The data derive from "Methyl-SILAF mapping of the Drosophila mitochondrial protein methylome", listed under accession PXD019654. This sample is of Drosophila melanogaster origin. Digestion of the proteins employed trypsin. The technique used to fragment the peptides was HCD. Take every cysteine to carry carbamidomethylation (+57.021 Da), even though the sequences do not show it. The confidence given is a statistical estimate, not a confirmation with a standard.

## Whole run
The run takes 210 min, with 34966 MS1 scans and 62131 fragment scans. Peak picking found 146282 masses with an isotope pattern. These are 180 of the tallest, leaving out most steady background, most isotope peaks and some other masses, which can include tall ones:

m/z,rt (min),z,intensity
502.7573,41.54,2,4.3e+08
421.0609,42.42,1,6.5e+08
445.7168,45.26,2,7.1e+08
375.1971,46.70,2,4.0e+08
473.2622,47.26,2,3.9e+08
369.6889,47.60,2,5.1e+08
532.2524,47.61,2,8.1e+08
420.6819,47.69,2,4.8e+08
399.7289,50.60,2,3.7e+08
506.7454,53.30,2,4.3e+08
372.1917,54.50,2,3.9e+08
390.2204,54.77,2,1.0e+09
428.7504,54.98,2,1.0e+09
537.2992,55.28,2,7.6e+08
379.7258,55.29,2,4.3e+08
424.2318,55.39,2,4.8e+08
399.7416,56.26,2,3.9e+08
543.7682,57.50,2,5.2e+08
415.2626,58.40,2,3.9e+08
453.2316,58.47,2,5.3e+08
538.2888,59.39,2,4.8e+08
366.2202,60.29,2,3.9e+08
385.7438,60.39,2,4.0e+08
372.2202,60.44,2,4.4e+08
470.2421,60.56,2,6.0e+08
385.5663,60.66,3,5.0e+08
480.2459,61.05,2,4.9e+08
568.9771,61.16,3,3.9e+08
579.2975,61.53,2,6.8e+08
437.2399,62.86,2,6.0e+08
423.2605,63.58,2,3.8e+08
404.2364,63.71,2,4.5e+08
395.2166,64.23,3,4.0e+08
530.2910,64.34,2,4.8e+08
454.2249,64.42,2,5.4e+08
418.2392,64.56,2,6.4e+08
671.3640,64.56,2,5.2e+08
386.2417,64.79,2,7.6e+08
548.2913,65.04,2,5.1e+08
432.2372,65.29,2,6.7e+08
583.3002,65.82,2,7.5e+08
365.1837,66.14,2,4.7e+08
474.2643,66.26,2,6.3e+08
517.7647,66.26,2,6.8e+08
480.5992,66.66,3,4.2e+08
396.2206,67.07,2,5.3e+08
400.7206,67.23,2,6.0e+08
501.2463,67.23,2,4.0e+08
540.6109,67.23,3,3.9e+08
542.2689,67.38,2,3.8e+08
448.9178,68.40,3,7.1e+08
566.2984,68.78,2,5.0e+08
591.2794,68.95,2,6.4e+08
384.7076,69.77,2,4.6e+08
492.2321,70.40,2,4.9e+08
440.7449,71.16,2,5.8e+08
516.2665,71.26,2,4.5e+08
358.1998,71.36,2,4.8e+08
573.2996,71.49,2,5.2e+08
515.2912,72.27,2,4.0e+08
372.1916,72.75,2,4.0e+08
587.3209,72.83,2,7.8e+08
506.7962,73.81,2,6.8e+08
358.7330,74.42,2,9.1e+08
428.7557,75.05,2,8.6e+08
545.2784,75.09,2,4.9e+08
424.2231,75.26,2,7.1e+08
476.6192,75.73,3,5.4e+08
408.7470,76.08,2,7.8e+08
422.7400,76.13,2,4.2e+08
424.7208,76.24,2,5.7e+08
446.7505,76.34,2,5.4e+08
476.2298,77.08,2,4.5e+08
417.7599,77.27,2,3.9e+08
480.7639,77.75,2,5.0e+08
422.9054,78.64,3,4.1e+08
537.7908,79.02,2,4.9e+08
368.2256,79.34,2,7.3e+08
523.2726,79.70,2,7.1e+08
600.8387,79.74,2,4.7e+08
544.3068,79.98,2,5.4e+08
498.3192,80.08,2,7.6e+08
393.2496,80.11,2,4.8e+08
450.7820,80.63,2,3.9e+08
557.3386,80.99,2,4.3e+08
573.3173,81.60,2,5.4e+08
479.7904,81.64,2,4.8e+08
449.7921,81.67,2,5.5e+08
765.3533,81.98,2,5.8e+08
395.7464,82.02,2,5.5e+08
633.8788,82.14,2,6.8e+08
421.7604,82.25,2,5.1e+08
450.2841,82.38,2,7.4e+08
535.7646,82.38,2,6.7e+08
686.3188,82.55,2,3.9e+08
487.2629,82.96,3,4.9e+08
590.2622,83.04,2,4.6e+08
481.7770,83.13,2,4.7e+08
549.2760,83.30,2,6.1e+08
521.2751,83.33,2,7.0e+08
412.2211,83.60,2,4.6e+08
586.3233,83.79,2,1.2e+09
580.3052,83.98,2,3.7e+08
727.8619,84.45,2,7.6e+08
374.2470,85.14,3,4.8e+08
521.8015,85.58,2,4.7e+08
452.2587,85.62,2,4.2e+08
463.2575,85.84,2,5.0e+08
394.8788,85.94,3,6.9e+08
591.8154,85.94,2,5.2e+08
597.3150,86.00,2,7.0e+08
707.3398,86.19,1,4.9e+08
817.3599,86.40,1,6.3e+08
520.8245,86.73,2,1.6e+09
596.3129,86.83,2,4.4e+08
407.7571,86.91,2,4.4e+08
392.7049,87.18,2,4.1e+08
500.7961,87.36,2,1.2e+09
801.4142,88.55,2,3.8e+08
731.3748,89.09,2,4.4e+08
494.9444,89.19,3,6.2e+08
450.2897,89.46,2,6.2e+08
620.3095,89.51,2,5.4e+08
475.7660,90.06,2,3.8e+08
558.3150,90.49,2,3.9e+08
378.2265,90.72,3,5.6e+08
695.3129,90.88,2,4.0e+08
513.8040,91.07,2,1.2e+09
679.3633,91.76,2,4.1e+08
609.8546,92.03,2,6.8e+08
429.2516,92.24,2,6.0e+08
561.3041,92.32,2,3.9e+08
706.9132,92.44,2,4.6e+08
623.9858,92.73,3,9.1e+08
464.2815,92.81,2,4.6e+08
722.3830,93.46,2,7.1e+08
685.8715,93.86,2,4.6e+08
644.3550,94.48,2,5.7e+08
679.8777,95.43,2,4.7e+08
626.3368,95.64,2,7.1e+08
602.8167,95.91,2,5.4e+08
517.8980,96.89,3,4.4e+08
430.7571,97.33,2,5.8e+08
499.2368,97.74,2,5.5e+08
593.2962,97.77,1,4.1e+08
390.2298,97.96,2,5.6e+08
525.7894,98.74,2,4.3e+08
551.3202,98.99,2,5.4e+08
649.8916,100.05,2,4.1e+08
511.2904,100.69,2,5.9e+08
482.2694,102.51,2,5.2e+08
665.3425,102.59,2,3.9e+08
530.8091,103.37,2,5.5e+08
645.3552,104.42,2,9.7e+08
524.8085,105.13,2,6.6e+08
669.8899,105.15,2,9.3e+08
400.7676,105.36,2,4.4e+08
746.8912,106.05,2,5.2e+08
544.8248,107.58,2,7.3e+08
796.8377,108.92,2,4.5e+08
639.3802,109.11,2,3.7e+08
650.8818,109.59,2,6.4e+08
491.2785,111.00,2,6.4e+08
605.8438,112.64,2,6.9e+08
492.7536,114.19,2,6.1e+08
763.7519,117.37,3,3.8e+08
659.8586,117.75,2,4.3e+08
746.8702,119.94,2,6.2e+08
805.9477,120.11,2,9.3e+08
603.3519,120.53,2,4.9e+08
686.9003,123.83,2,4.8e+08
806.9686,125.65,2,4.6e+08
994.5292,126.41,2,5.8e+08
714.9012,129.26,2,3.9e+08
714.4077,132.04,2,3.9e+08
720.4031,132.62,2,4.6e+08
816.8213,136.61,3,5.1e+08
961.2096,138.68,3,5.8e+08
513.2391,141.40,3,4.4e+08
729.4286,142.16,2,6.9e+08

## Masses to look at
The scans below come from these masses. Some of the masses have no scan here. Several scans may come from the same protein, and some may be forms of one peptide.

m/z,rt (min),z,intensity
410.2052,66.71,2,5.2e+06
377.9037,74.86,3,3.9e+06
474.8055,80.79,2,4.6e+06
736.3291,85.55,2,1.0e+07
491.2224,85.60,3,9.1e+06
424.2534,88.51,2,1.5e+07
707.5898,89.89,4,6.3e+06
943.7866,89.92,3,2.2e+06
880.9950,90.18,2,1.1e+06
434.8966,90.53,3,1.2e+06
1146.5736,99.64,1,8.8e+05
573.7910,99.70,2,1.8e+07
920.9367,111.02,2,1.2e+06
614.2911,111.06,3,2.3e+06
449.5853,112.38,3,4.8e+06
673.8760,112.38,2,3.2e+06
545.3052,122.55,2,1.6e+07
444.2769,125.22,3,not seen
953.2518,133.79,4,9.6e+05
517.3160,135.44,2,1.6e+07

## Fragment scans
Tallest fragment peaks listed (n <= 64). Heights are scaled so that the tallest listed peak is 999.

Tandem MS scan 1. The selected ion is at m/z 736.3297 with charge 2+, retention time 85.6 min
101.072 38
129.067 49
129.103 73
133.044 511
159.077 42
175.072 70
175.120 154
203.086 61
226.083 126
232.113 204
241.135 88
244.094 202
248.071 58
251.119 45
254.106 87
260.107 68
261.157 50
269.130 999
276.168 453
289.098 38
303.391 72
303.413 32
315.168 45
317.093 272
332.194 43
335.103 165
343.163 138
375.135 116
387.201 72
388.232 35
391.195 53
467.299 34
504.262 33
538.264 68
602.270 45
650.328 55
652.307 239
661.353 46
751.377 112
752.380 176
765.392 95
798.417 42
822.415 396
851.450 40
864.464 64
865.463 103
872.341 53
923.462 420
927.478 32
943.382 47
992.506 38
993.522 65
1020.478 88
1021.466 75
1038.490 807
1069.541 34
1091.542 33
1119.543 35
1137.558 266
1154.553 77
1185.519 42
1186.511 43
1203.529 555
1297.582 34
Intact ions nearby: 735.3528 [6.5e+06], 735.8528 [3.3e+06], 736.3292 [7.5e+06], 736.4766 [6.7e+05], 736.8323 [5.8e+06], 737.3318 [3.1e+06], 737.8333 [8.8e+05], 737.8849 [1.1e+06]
Explained peaks: [(133.044, "imm C(cam)"), (175.072, "b2"), (175.120, "y1"), (232.113, "int CV-CO"), (248.071, "int SC"), (260.107, "int CV"), (276.168, "y2"), (317.093, "b3-H2O"), (335.103, "b3"), (375.135, "int CVD"), (391.195, "y3"), (538.264, "y4"), (652.307, "y5"), (765.392, "y6"), (822.415, "y7"), (923.462, "y8"), (1020.478, "y9-H2O"), (1021.466, "y9-NH3"), (1038.490, "y9"), (1119.543, "y10-H2O"), (1137.558, "y10"), (1297.582, "y11")]
Call: SSCVDTGINFDTR, probability 0.99
From: NADPH:adrenodoxin oxidoreductase, mitochondrial (dare, Q9V3T9)
Probably mixed in: ASGTCQLTFDNVR, 2+, precursor 734.85. Ions: b2 159.077, y3 388.232, y5 650.328, y6 751.377, y7 864.464

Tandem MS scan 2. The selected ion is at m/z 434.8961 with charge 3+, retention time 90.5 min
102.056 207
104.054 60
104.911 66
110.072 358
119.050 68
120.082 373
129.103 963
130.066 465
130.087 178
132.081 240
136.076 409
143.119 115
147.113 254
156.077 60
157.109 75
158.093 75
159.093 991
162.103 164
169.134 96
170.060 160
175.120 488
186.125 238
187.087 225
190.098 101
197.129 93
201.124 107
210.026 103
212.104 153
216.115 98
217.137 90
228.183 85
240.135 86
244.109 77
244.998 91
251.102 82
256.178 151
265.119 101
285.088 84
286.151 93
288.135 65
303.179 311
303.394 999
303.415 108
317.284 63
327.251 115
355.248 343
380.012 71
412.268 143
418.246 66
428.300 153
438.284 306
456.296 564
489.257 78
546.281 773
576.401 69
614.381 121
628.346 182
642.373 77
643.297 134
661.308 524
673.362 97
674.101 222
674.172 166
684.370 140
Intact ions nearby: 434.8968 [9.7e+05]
Explained peaks: [(157.109, "y1-H2O"), (158.093, "y1-NH3"), (159.093, "imm W"), (175.120, "y1"), (228.183, "a2"), (256.178, "b2"), (286.151, "y2-NH3"), (303.179, "y2"), (327.251, "a3"), (355.248, "b3"), (428.300, "a4"), (438.284, "b4-H2O"), (456.296, "b4"), (489.257, "y3"), (546.281, "y4"), (614.381, "a5"), (642.373, "b5"), (643.297, "y5-H2O"), (661.308, "y5")]
Call: RVVTWDGWQR, probability 0.99
From: NADPH:adrenodoxin oxidoreductase, mitochondrial (dare, Q9V3T9)

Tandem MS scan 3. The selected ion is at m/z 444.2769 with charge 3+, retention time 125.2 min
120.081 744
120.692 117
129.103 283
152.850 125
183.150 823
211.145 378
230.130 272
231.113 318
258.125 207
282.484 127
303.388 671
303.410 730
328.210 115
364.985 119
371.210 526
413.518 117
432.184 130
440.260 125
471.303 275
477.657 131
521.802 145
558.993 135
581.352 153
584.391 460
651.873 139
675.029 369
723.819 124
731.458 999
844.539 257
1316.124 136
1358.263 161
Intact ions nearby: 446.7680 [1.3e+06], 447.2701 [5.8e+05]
Explained peaks: [(120.081, "imm F"), (129.103, "y1-H2O"), (258.125, "b2-H2O"), (371.210, "b3-H2O"), (471.303, "y4"), (581.352, "b5-H2O"), (584.391, "y5"), (731.458, "y6"), (844.539, "y7")]
Call: QFLPIFLRAPK isolated at M+1, probability 0.90
From: NADPH:adrenodoxin oxidoreductase, mitochondrial (dare, Q9V3T9)

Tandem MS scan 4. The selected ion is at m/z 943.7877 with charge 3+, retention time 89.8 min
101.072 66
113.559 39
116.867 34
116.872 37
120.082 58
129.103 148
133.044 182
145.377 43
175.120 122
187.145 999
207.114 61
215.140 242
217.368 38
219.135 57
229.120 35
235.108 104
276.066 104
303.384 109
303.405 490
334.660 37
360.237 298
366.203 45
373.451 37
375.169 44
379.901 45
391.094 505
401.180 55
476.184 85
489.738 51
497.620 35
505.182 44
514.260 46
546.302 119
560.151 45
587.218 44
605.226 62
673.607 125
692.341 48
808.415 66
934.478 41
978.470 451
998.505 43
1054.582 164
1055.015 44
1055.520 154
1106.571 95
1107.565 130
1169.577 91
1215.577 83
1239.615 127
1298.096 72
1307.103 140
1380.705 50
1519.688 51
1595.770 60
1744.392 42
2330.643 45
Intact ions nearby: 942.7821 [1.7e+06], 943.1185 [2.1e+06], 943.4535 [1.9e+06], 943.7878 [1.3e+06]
Explained peaks: [(133.044, "imm C(cam)"), (175.120, "y1"), (187.145, "a2"), (215.140, "b2"), (229.120, "int DI"), (276.066, "int CD"), (360.237, "y3"), (375.169, "b3"), (391.094, "int CDD"), (489.738, "y9++"), (546.302, "y5"), (587.218, "b5-H2O"), (605.226, "b5"), (978.470, "y9"), (1055.520, "y20++"), (1106.571, "y10"), (1107.565, "y10 iso1"), (1169.577, "y22++"), (1298.096, "y24-H2O++"), (1307.103, "y24++"), (1595.770, "y15")]
Call: TICDDINTN[+0.9840]ALDTSSVKPGYDADGKR isolated at M+2, probability 0.50; else TICDDINTNALDTSSVKPGYDADGKR isolated at M+3, probability 0.25; else TICDDIN[+0.9840]TNALDTSSVKPGYDADGKR isolated at M+2, probability 0.10
Either deamidation, or the instrument picked a heavier isotope.
From: NADPH:adrenodoxin oxidoreductase, mitochondrial (dare, Q9V3T9)

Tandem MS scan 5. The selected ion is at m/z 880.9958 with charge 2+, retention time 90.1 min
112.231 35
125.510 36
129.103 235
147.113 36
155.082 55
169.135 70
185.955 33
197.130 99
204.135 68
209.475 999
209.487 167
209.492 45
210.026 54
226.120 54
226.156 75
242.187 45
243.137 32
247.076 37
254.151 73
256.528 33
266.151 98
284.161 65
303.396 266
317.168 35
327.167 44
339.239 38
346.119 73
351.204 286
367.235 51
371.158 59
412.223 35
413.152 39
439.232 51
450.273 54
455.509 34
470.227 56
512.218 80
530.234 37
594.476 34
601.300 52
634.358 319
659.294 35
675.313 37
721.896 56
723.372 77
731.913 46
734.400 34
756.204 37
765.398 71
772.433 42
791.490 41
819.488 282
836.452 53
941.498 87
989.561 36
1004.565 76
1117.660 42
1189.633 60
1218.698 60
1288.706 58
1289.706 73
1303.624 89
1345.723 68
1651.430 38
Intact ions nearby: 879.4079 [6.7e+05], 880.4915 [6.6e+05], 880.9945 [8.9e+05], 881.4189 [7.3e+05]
Explained peaks: no ion series assigned
Call: unassigned

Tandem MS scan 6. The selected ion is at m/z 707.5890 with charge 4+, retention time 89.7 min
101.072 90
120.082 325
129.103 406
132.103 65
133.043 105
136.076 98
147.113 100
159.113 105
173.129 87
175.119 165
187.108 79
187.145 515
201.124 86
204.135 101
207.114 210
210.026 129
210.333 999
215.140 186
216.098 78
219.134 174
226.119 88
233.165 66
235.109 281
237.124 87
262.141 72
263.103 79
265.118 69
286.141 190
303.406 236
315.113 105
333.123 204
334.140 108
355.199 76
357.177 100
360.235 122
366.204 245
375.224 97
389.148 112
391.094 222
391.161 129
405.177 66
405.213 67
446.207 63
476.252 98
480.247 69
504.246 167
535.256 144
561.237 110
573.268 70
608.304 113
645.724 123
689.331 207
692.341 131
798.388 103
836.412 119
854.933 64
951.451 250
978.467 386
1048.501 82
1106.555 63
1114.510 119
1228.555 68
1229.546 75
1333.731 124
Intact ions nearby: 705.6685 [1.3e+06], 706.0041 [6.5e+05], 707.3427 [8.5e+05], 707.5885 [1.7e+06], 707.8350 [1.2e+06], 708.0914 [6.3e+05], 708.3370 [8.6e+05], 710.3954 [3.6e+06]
Explained peaks: [(133.043, "imm C(cam)"), (136.076, "imm Y"), (175.119, "y1"), (187.145, "a2"), (215.140, "b2"), (360.235, "y3"), (798.388, "y15++"), (854.933, "y16++"), (978.467, "y9"), (1106.555, "y10")]
Call: TICDDINTNALDTSSVKPGYDADGKR isolated at M+1, probability 0.80; else TICDDIN[+0.9840]TNALDTSSVKPGYDADGKR, probability 0.05; else something else, probability 0.15
Either deamidation, or the instrument picked a heavier isotope.
From: NADPH:adrenodoxin oxidoreductase, mitochondrial (dare, Q9V3T9)

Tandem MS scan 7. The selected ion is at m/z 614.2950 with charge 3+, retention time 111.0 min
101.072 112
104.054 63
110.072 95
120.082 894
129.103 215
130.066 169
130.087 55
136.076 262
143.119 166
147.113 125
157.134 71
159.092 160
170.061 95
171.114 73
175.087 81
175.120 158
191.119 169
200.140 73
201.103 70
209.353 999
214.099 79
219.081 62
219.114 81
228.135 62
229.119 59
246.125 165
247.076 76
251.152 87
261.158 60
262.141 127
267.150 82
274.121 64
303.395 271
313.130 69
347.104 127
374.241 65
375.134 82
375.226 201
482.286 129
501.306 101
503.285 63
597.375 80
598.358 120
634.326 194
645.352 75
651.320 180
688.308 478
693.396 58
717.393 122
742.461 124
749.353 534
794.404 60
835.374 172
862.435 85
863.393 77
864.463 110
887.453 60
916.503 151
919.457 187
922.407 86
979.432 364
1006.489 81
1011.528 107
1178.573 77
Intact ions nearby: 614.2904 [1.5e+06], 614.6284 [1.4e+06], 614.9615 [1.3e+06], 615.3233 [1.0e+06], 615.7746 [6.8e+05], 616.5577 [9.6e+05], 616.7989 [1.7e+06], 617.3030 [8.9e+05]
Explained peaks: [(101.072, "imm Q"), (104.054, "imm M"), (120.082, "imm F"), (129.103, "y1-H2O"), (130.087, "y1-NH3"), (147.113, "y1"), (159.092, "imm W"), (262.141, "y2"), (375.134, "int DMQ"), (375.226, "y3"), (503.285, "y4"), (634.326, "y5"), (688.308, "b5"), (749.353, "y6"), (835.374, "b6"), (862.435, "y7"), (919.457, "y8"), (922.407, "b7"), (979.432, "b8"), (1006.489, "y9")]
Call: WRTEDFSGIDMQLDK, probability 0.99
From: NADPH:adrenodoxin oxidoreductase, mitochondrial (dare, Q9V3T9)

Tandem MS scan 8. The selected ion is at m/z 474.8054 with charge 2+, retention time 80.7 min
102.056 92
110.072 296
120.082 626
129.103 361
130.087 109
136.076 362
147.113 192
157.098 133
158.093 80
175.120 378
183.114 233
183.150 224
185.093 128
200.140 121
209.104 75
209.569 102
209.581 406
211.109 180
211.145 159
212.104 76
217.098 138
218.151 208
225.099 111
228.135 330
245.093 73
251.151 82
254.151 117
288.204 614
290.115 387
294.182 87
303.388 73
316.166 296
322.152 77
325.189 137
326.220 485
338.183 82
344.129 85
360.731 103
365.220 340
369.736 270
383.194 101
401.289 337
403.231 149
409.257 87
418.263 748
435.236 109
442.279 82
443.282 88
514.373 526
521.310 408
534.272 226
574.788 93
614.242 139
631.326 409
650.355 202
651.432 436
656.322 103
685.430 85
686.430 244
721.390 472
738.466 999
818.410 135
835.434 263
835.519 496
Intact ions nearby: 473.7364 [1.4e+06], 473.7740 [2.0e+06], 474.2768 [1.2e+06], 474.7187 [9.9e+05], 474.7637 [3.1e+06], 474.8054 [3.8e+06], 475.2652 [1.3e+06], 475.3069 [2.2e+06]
Explained peaks: [(110.072, "imm H"), (157.098, "int PS-CO"), (158.093, "y1-NH3"), (175.120, "y1"), (183.150, "a2"), (185.093, "int PS"), (211.145, "b2"), (225.099, "int SH"), (251.151, "int HL"), (288.204, "y2"), (322.152, "int PSH"), (326.220, "y5++"), (338.183, "int SHL"), (360.731, "y6-H2O++"), (369.736, "y6++"), (401.289, "y3"), (409.257, "y7-H2O++"), (418.263, "y7++"), (435.236, "b4"), (514.373, "y4"), (651.432, "y5"), (738.466, "y6"), (835.519, "y7")]
Call: LPSHLILR, probability 0.99
From: NADPH:adrenodoxin oxidoreductase, mitochondrial (dare, Q9V3T9)
Probably mixed in: LNAEGVFAK, 2+, precursor 474.76. Ions: y1 147.113, y2 218.151, b2 228.135, y3 365.220, y5 521.310, y6 650.355, y7 721.390, y8 835.434

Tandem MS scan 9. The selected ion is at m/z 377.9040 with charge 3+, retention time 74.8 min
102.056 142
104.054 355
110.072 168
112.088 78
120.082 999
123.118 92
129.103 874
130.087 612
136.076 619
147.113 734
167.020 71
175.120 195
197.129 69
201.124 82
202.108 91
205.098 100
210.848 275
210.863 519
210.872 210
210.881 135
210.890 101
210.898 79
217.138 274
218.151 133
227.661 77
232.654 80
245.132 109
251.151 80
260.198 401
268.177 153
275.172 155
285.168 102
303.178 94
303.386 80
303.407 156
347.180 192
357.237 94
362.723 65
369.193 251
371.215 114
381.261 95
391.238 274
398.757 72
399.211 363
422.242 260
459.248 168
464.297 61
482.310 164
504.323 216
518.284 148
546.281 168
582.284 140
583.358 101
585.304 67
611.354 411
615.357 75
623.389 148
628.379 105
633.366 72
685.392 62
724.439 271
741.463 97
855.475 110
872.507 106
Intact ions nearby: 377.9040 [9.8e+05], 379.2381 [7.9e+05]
Explained peaks: [(102.056, "imm E"), (104.054, "imm M"), (112.088, "imm R-NH3"), (129.103, "y1-H2O"), (130.087, "y1-NH3"), (147.113, "y1"), (260.198, "y2"), (268.177, "b2-NH3"), (362.723, "b6-NH3++"), (381.261, "b3-NH3"), (391.238, "y3"), (482.310, "b4-NH3"), (504.323, "y4"), (611.354, "b5-NH3"), (615.357, "y5-H2O"), (628.379, "b5"), (633.366, "y5"), (724.439, "b6-NH3"), (741.463, "b6"), (855.475, "b7-NH3"), (872.507, "b7")]
Call: KRLTELMLK, probability 0.99
From: NADPH:adrenodoxin oxidoreductase, mitochondrial (dare, Q9V3T9)
Probably mixed in: RQNFYFGAK, 3+, precursor 377.53. Ions: y2 218.151, y3 275.172, b2 285.168, b3 399.211, y4 422.242, b4 546.281, y5 585.304

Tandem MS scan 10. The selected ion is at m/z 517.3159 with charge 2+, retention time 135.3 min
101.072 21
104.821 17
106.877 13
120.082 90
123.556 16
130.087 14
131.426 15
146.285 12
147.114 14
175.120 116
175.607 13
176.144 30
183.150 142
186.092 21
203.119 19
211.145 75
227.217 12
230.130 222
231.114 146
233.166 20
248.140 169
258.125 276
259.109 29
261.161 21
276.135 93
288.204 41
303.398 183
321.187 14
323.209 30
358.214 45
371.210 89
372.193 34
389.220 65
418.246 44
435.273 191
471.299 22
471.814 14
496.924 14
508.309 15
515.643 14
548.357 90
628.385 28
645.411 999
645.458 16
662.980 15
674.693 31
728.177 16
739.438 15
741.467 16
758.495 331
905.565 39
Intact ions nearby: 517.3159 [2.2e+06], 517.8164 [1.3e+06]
Explained peaks: [(101.072, "a1"), (120.082, "imm F"), (175.120, "y1"), (183.150, "int LP-CO"), (211.145, "int LP"), (233.166, "int FL-CO"), (248.140, "a2"), (258.125, "b2-H2O"), (259.109, "b2-NH3"), (261.161, "int FL"), (276.135, "b2"), (288.204, "y2"), (323.209, "y5++"), (358.214, "int FLP"), (371.210, "b3-H2O"), (372.193, "b3-NH3"), (389.220, "b3"), (418.246, "y3-NH3"), (435.273, "y3"), (471.299, "int FLPI"), (508.309, "prec-H2O++"), (548.357, "y4"), (628.385, "y5-NH3"), (645.411, "y5"), (741.467, "y6-NH3"), (758.495, "y6"), (905.565, "y7")]
Call: QFLPIFLR, probability 0.99
From: NADPH:adrenodoxin oxidoreductase, mitochondrial (dare, Q9V3T9)

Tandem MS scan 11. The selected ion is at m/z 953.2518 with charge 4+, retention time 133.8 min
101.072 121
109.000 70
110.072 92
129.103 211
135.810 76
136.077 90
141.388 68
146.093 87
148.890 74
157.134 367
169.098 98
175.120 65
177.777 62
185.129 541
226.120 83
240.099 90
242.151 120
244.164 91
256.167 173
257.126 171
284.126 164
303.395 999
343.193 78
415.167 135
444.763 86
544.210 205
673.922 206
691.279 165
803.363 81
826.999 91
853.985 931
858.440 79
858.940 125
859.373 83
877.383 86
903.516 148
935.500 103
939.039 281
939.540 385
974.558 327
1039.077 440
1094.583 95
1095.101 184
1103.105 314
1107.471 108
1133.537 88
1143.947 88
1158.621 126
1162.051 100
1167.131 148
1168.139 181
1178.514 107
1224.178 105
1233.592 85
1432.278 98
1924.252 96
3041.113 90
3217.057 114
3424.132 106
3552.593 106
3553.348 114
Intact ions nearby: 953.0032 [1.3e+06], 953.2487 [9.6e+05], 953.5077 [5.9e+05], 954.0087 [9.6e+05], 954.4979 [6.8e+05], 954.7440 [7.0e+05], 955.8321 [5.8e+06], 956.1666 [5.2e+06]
Explained peaks: [(101.072, "imm Q"), (110.072, "imm H"), (157.134, "a2"), (175.120, "y1"), (185.129, "b2"), (226.120, "int APG"), (242.151, "int AAV"), (256.167, "b3"), (284.126, "int PGE"), (415.167, "int PGEM"), (544.210, "int PGEME"), (691.279, "int PGEMEF"), (853.985, "y15++"), (903.516, "y16++"), (939.039, "y17++"), (939.540, "y17++ iso1"), (974.558, "y18++"), (1039.077, "y19++"), (1103.105, "y20++"), (1158.621, "y21-NH3++"), (1167.131, "y21++"), (1233.592, "b12")]
Call: AIAPGEMEFSVTELQQEAAVPTSSTERLPSHLILR isolated at M+2, probability 0.90
From: NADPH:adrenodoxin oxidoreductase, mitochondrial (dare, Q9V3T9)

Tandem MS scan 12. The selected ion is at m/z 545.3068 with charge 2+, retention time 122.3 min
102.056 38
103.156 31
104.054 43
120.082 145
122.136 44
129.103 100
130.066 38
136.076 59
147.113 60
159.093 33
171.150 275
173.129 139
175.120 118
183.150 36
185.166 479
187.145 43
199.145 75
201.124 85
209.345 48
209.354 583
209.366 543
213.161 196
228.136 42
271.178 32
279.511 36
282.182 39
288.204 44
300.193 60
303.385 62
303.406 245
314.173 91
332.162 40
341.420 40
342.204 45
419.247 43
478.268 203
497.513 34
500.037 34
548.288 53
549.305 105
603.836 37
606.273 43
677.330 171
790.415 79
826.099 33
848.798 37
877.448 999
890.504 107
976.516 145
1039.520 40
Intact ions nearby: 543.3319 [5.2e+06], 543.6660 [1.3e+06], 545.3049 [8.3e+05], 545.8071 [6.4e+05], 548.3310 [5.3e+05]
Explained peaks: [(102.056, "imm E"), (104.054, "imm M"), (173.129, "int SI-CO"), (175.120, "y1"), (185.166, "a2"), (201.124, "int SI"), (213.161, "b2"), (271.178, "y2-NH3"), (282.182, "b3-H2O"), (288.204, "y2"), (300.193, "b3"), (419.247, "y3"), (548.288, "y4"), (677.330, "y5"), (790.415, "y6"), (877.448, "y7"), (976.516, "y8")]
Call: IVSIEEMLR, probability 0.99
From: NADPH:adrenodoxin oxidoreductase, mitochondrial (dare, Q9V3T9)

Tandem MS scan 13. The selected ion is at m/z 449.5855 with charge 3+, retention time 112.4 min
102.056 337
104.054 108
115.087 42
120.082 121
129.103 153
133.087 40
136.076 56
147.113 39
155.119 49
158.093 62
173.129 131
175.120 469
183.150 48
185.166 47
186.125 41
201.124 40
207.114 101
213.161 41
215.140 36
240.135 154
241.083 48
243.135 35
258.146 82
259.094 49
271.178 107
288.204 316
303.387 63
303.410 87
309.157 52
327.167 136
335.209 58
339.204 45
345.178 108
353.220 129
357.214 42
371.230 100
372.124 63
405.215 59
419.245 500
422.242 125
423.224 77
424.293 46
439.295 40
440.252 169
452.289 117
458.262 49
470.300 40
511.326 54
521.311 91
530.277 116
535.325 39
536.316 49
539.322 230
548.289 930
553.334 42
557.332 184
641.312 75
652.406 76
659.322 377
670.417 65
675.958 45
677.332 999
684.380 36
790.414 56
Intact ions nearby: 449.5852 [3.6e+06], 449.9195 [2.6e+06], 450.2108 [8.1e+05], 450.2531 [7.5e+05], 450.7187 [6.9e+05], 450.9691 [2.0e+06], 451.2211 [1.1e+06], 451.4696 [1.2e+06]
Relative to scan 12, this peptide measures about 257.14 Da heavier. The peaks in common include scan 12's y1, y2, y3, y4, y5 and y6. Moved by the same mass: that scan's b2 to 470.300 (b4 here), b3 to 557.332 (b5 here).
Explained peaks: [(102.056, "a1"), (104.054, "imm M"), (158.093, "y1-NH3"), (173.129, "int SI-CO"), (175.120, "y1"), (185.166, "int IV-CO"), (201.124, "int SI"), (213.161, "int IV"), (215.140, "int IE-CO"), (240.135, "b2-H2O"), (241.083, "int EE-H2O"), (243.135, "int IE"), (258.146, "b2"), (259.094, "int EE"), (271.178, "y2-NH3"), (288.204, "y2"), (353.220, "b3-H2O"), (371.230, "b3"), (419.245, "y3"), (452.289, "b4-H2O"), (470.300, "b4"), (530.277, "b9++"), (539.322, "b5-H2O"), (548.289, "y4"), (557.332, "b5"), (652.406, "b6-H2O"), (659.322, "y5-H2O"), (670.417, "b6"), (677.332, "y5"), (790.414, "y6")]
Call: EKIVSIEEMLR, probability 0.99
From: NADPH:adrenodoxin oxidoreductase, mitochondrial (dare, Q9V3T9)

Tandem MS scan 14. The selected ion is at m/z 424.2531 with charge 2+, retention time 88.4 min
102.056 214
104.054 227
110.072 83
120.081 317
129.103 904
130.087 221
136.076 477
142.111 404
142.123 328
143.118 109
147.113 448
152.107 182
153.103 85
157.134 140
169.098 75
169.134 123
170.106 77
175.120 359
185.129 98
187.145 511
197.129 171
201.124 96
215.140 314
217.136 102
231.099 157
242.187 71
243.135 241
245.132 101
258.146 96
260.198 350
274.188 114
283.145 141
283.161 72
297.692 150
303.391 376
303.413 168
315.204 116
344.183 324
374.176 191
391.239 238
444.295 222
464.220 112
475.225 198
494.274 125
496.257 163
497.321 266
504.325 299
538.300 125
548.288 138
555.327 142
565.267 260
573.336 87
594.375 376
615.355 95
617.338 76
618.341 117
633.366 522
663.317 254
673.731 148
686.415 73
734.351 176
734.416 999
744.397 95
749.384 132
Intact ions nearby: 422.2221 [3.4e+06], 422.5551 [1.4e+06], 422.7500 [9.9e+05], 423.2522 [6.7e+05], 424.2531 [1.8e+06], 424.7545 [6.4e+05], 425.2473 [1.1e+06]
Against scan 9, this peptide measures about 284.20 Da lighter. Shared peaks include scan 9's y1, y2, y3, y4 and y5. Moved by the same mass: scan 9's b5 to 344.183 (b3 here).
Explained peaks: [(102.056, "imm E"), (104.054, "imm M"), (129.103, "y1-H2O"), (130.087, "y1-NH3"), (147.113, "y1"), (187.145, "a2"), (197.129, "b2-H2O"), (215.140, "b2"), (242.187, "y2-H2O"), (260.198, "y2"), (344.183, "b3"), (374.176, "int ELM"), (391.239, "y3"), (475.225, "int TELM"), (504.325, "y4"), (615.355, "y5-H2O"), (633.366, "y5"), (734.416, "y6")]
Call: LTELMLK, probability 0.99
From: NADPH:adrenodoxin oxidoreductase, mitochondrial (dare, Q9V3T9)

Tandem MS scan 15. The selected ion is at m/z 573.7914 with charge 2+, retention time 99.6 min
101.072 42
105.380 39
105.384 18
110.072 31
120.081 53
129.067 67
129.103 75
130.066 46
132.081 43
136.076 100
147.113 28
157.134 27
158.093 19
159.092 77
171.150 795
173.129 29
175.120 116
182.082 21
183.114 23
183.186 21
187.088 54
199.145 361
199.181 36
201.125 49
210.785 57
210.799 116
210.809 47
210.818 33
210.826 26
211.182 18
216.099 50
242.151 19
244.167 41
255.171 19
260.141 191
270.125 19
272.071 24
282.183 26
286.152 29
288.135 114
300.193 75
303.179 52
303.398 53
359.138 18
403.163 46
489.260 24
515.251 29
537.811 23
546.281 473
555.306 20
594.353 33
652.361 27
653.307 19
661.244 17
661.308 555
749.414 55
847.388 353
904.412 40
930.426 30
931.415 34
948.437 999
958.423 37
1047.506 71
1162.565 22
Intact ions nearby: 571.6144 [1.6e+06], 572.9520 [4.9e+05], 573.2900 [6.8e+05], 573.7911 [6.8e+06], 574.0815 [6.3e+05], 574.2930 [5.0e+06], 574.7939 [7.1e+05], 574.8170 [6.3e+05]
Relative to scan 2, the neutral mass is about 156.10 Da lighter. Recurring here: scan 2's y1, y2, y3, y4 and y5. Shifted by that mass: that scan's b3 to 199.145 (b2 here), b4 to 300.193 (b3 here).
Explained peaks: [(101.072, "imm Q"), (158.093, "y1-NH3"), (159.092, "imm W"), (171.150, "a2"), (173.129, "int VT-CO"), (175.120, "y1"), (183.114, "int VT-H2O"), (199.145, "b2"), (201.125, "int VT"), (260.141, "int TW-CO"), (270.125, "int TW-H2O"), (282.183, "b3-H2O"), (286.152, "y2-NH3"), (288.135, "int TW"), (300.193, "b3"), (303.179, "y2"), (359.138, "int WDG"), (403.163, "int TWD"), (489.260, "y3"), (515.251, "y8-H2O++"), (546.281, "y4"), (661.308, "y5"), (847.388, "y6"), (930.426, "y7-H2O"), (931.415, "y7-NH3"), (948.437, "y7"), (1047.506, "y8")]
Call: VVTWDGWQR, probability 0.99
From: NADPH:adrenodoxin oxidoreductase, mitochondrial (dare, Q9V3T9)

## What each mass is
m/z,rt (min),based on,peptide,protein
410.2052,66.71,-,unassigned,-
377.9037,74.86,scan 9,KRLTELMLK,dare
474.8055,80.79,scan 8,LPSHLILR,dare
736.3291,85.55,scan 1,SSCVDTGINFDTR,dare
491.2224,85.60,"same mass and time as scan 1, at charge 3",SSCVDTGINFDTR,dare
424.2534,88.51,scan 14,LTELMLK,dare
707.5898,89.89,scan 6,TICDDINTNALDTSSVKPGYDADGKR isolated at M+1 (uncertain),dare
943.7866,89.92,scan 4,TICDDINTN[+0.9840]ALDTSSVKPGYDADGKR isolated at M+2 (uncertain),dare
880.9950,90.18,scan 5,unassigned,-
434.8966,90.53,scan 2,RVVTWDGWQR,dare
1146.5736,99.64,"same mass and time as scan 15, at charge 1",VVTWDGWQR,dare
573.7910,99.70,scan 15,VVTWDGWQR,dare
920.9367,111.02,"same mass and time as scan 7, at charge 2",WRTEDFSGIDMQLDK,dare
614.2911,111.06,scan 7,WRTEDFSGIDMQLDK,dare
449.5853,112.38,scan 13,EKIVSIEEMLR,dare
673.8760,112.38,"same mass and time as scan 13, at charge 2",EKIVSIEEMLR,dare
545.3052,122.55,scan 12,IVSIEEMLR,dare
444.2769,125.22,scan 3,QFLPIFLRAPK isolated at M+1,dare
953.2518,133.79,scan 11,AIAPGEMEFSVTELQQEAAVPTSSTERLPSHLILR isolated at M+2,dare
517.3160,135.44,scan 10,QFLPIFLR,dare

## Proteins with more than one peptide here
- Scans 1, 2, 3, 4, 6, 7, 8, 9, 10, 11, 12, 13, 14 and 15: 13 peptides of NADPH:adrenodoxin oxidoreductase, mitochondrial (dare, Q9V3T9). These scans cover residues 246-260, 266-274, 287-332, 338-350, 401-435 and 452-462 of its 466 residues.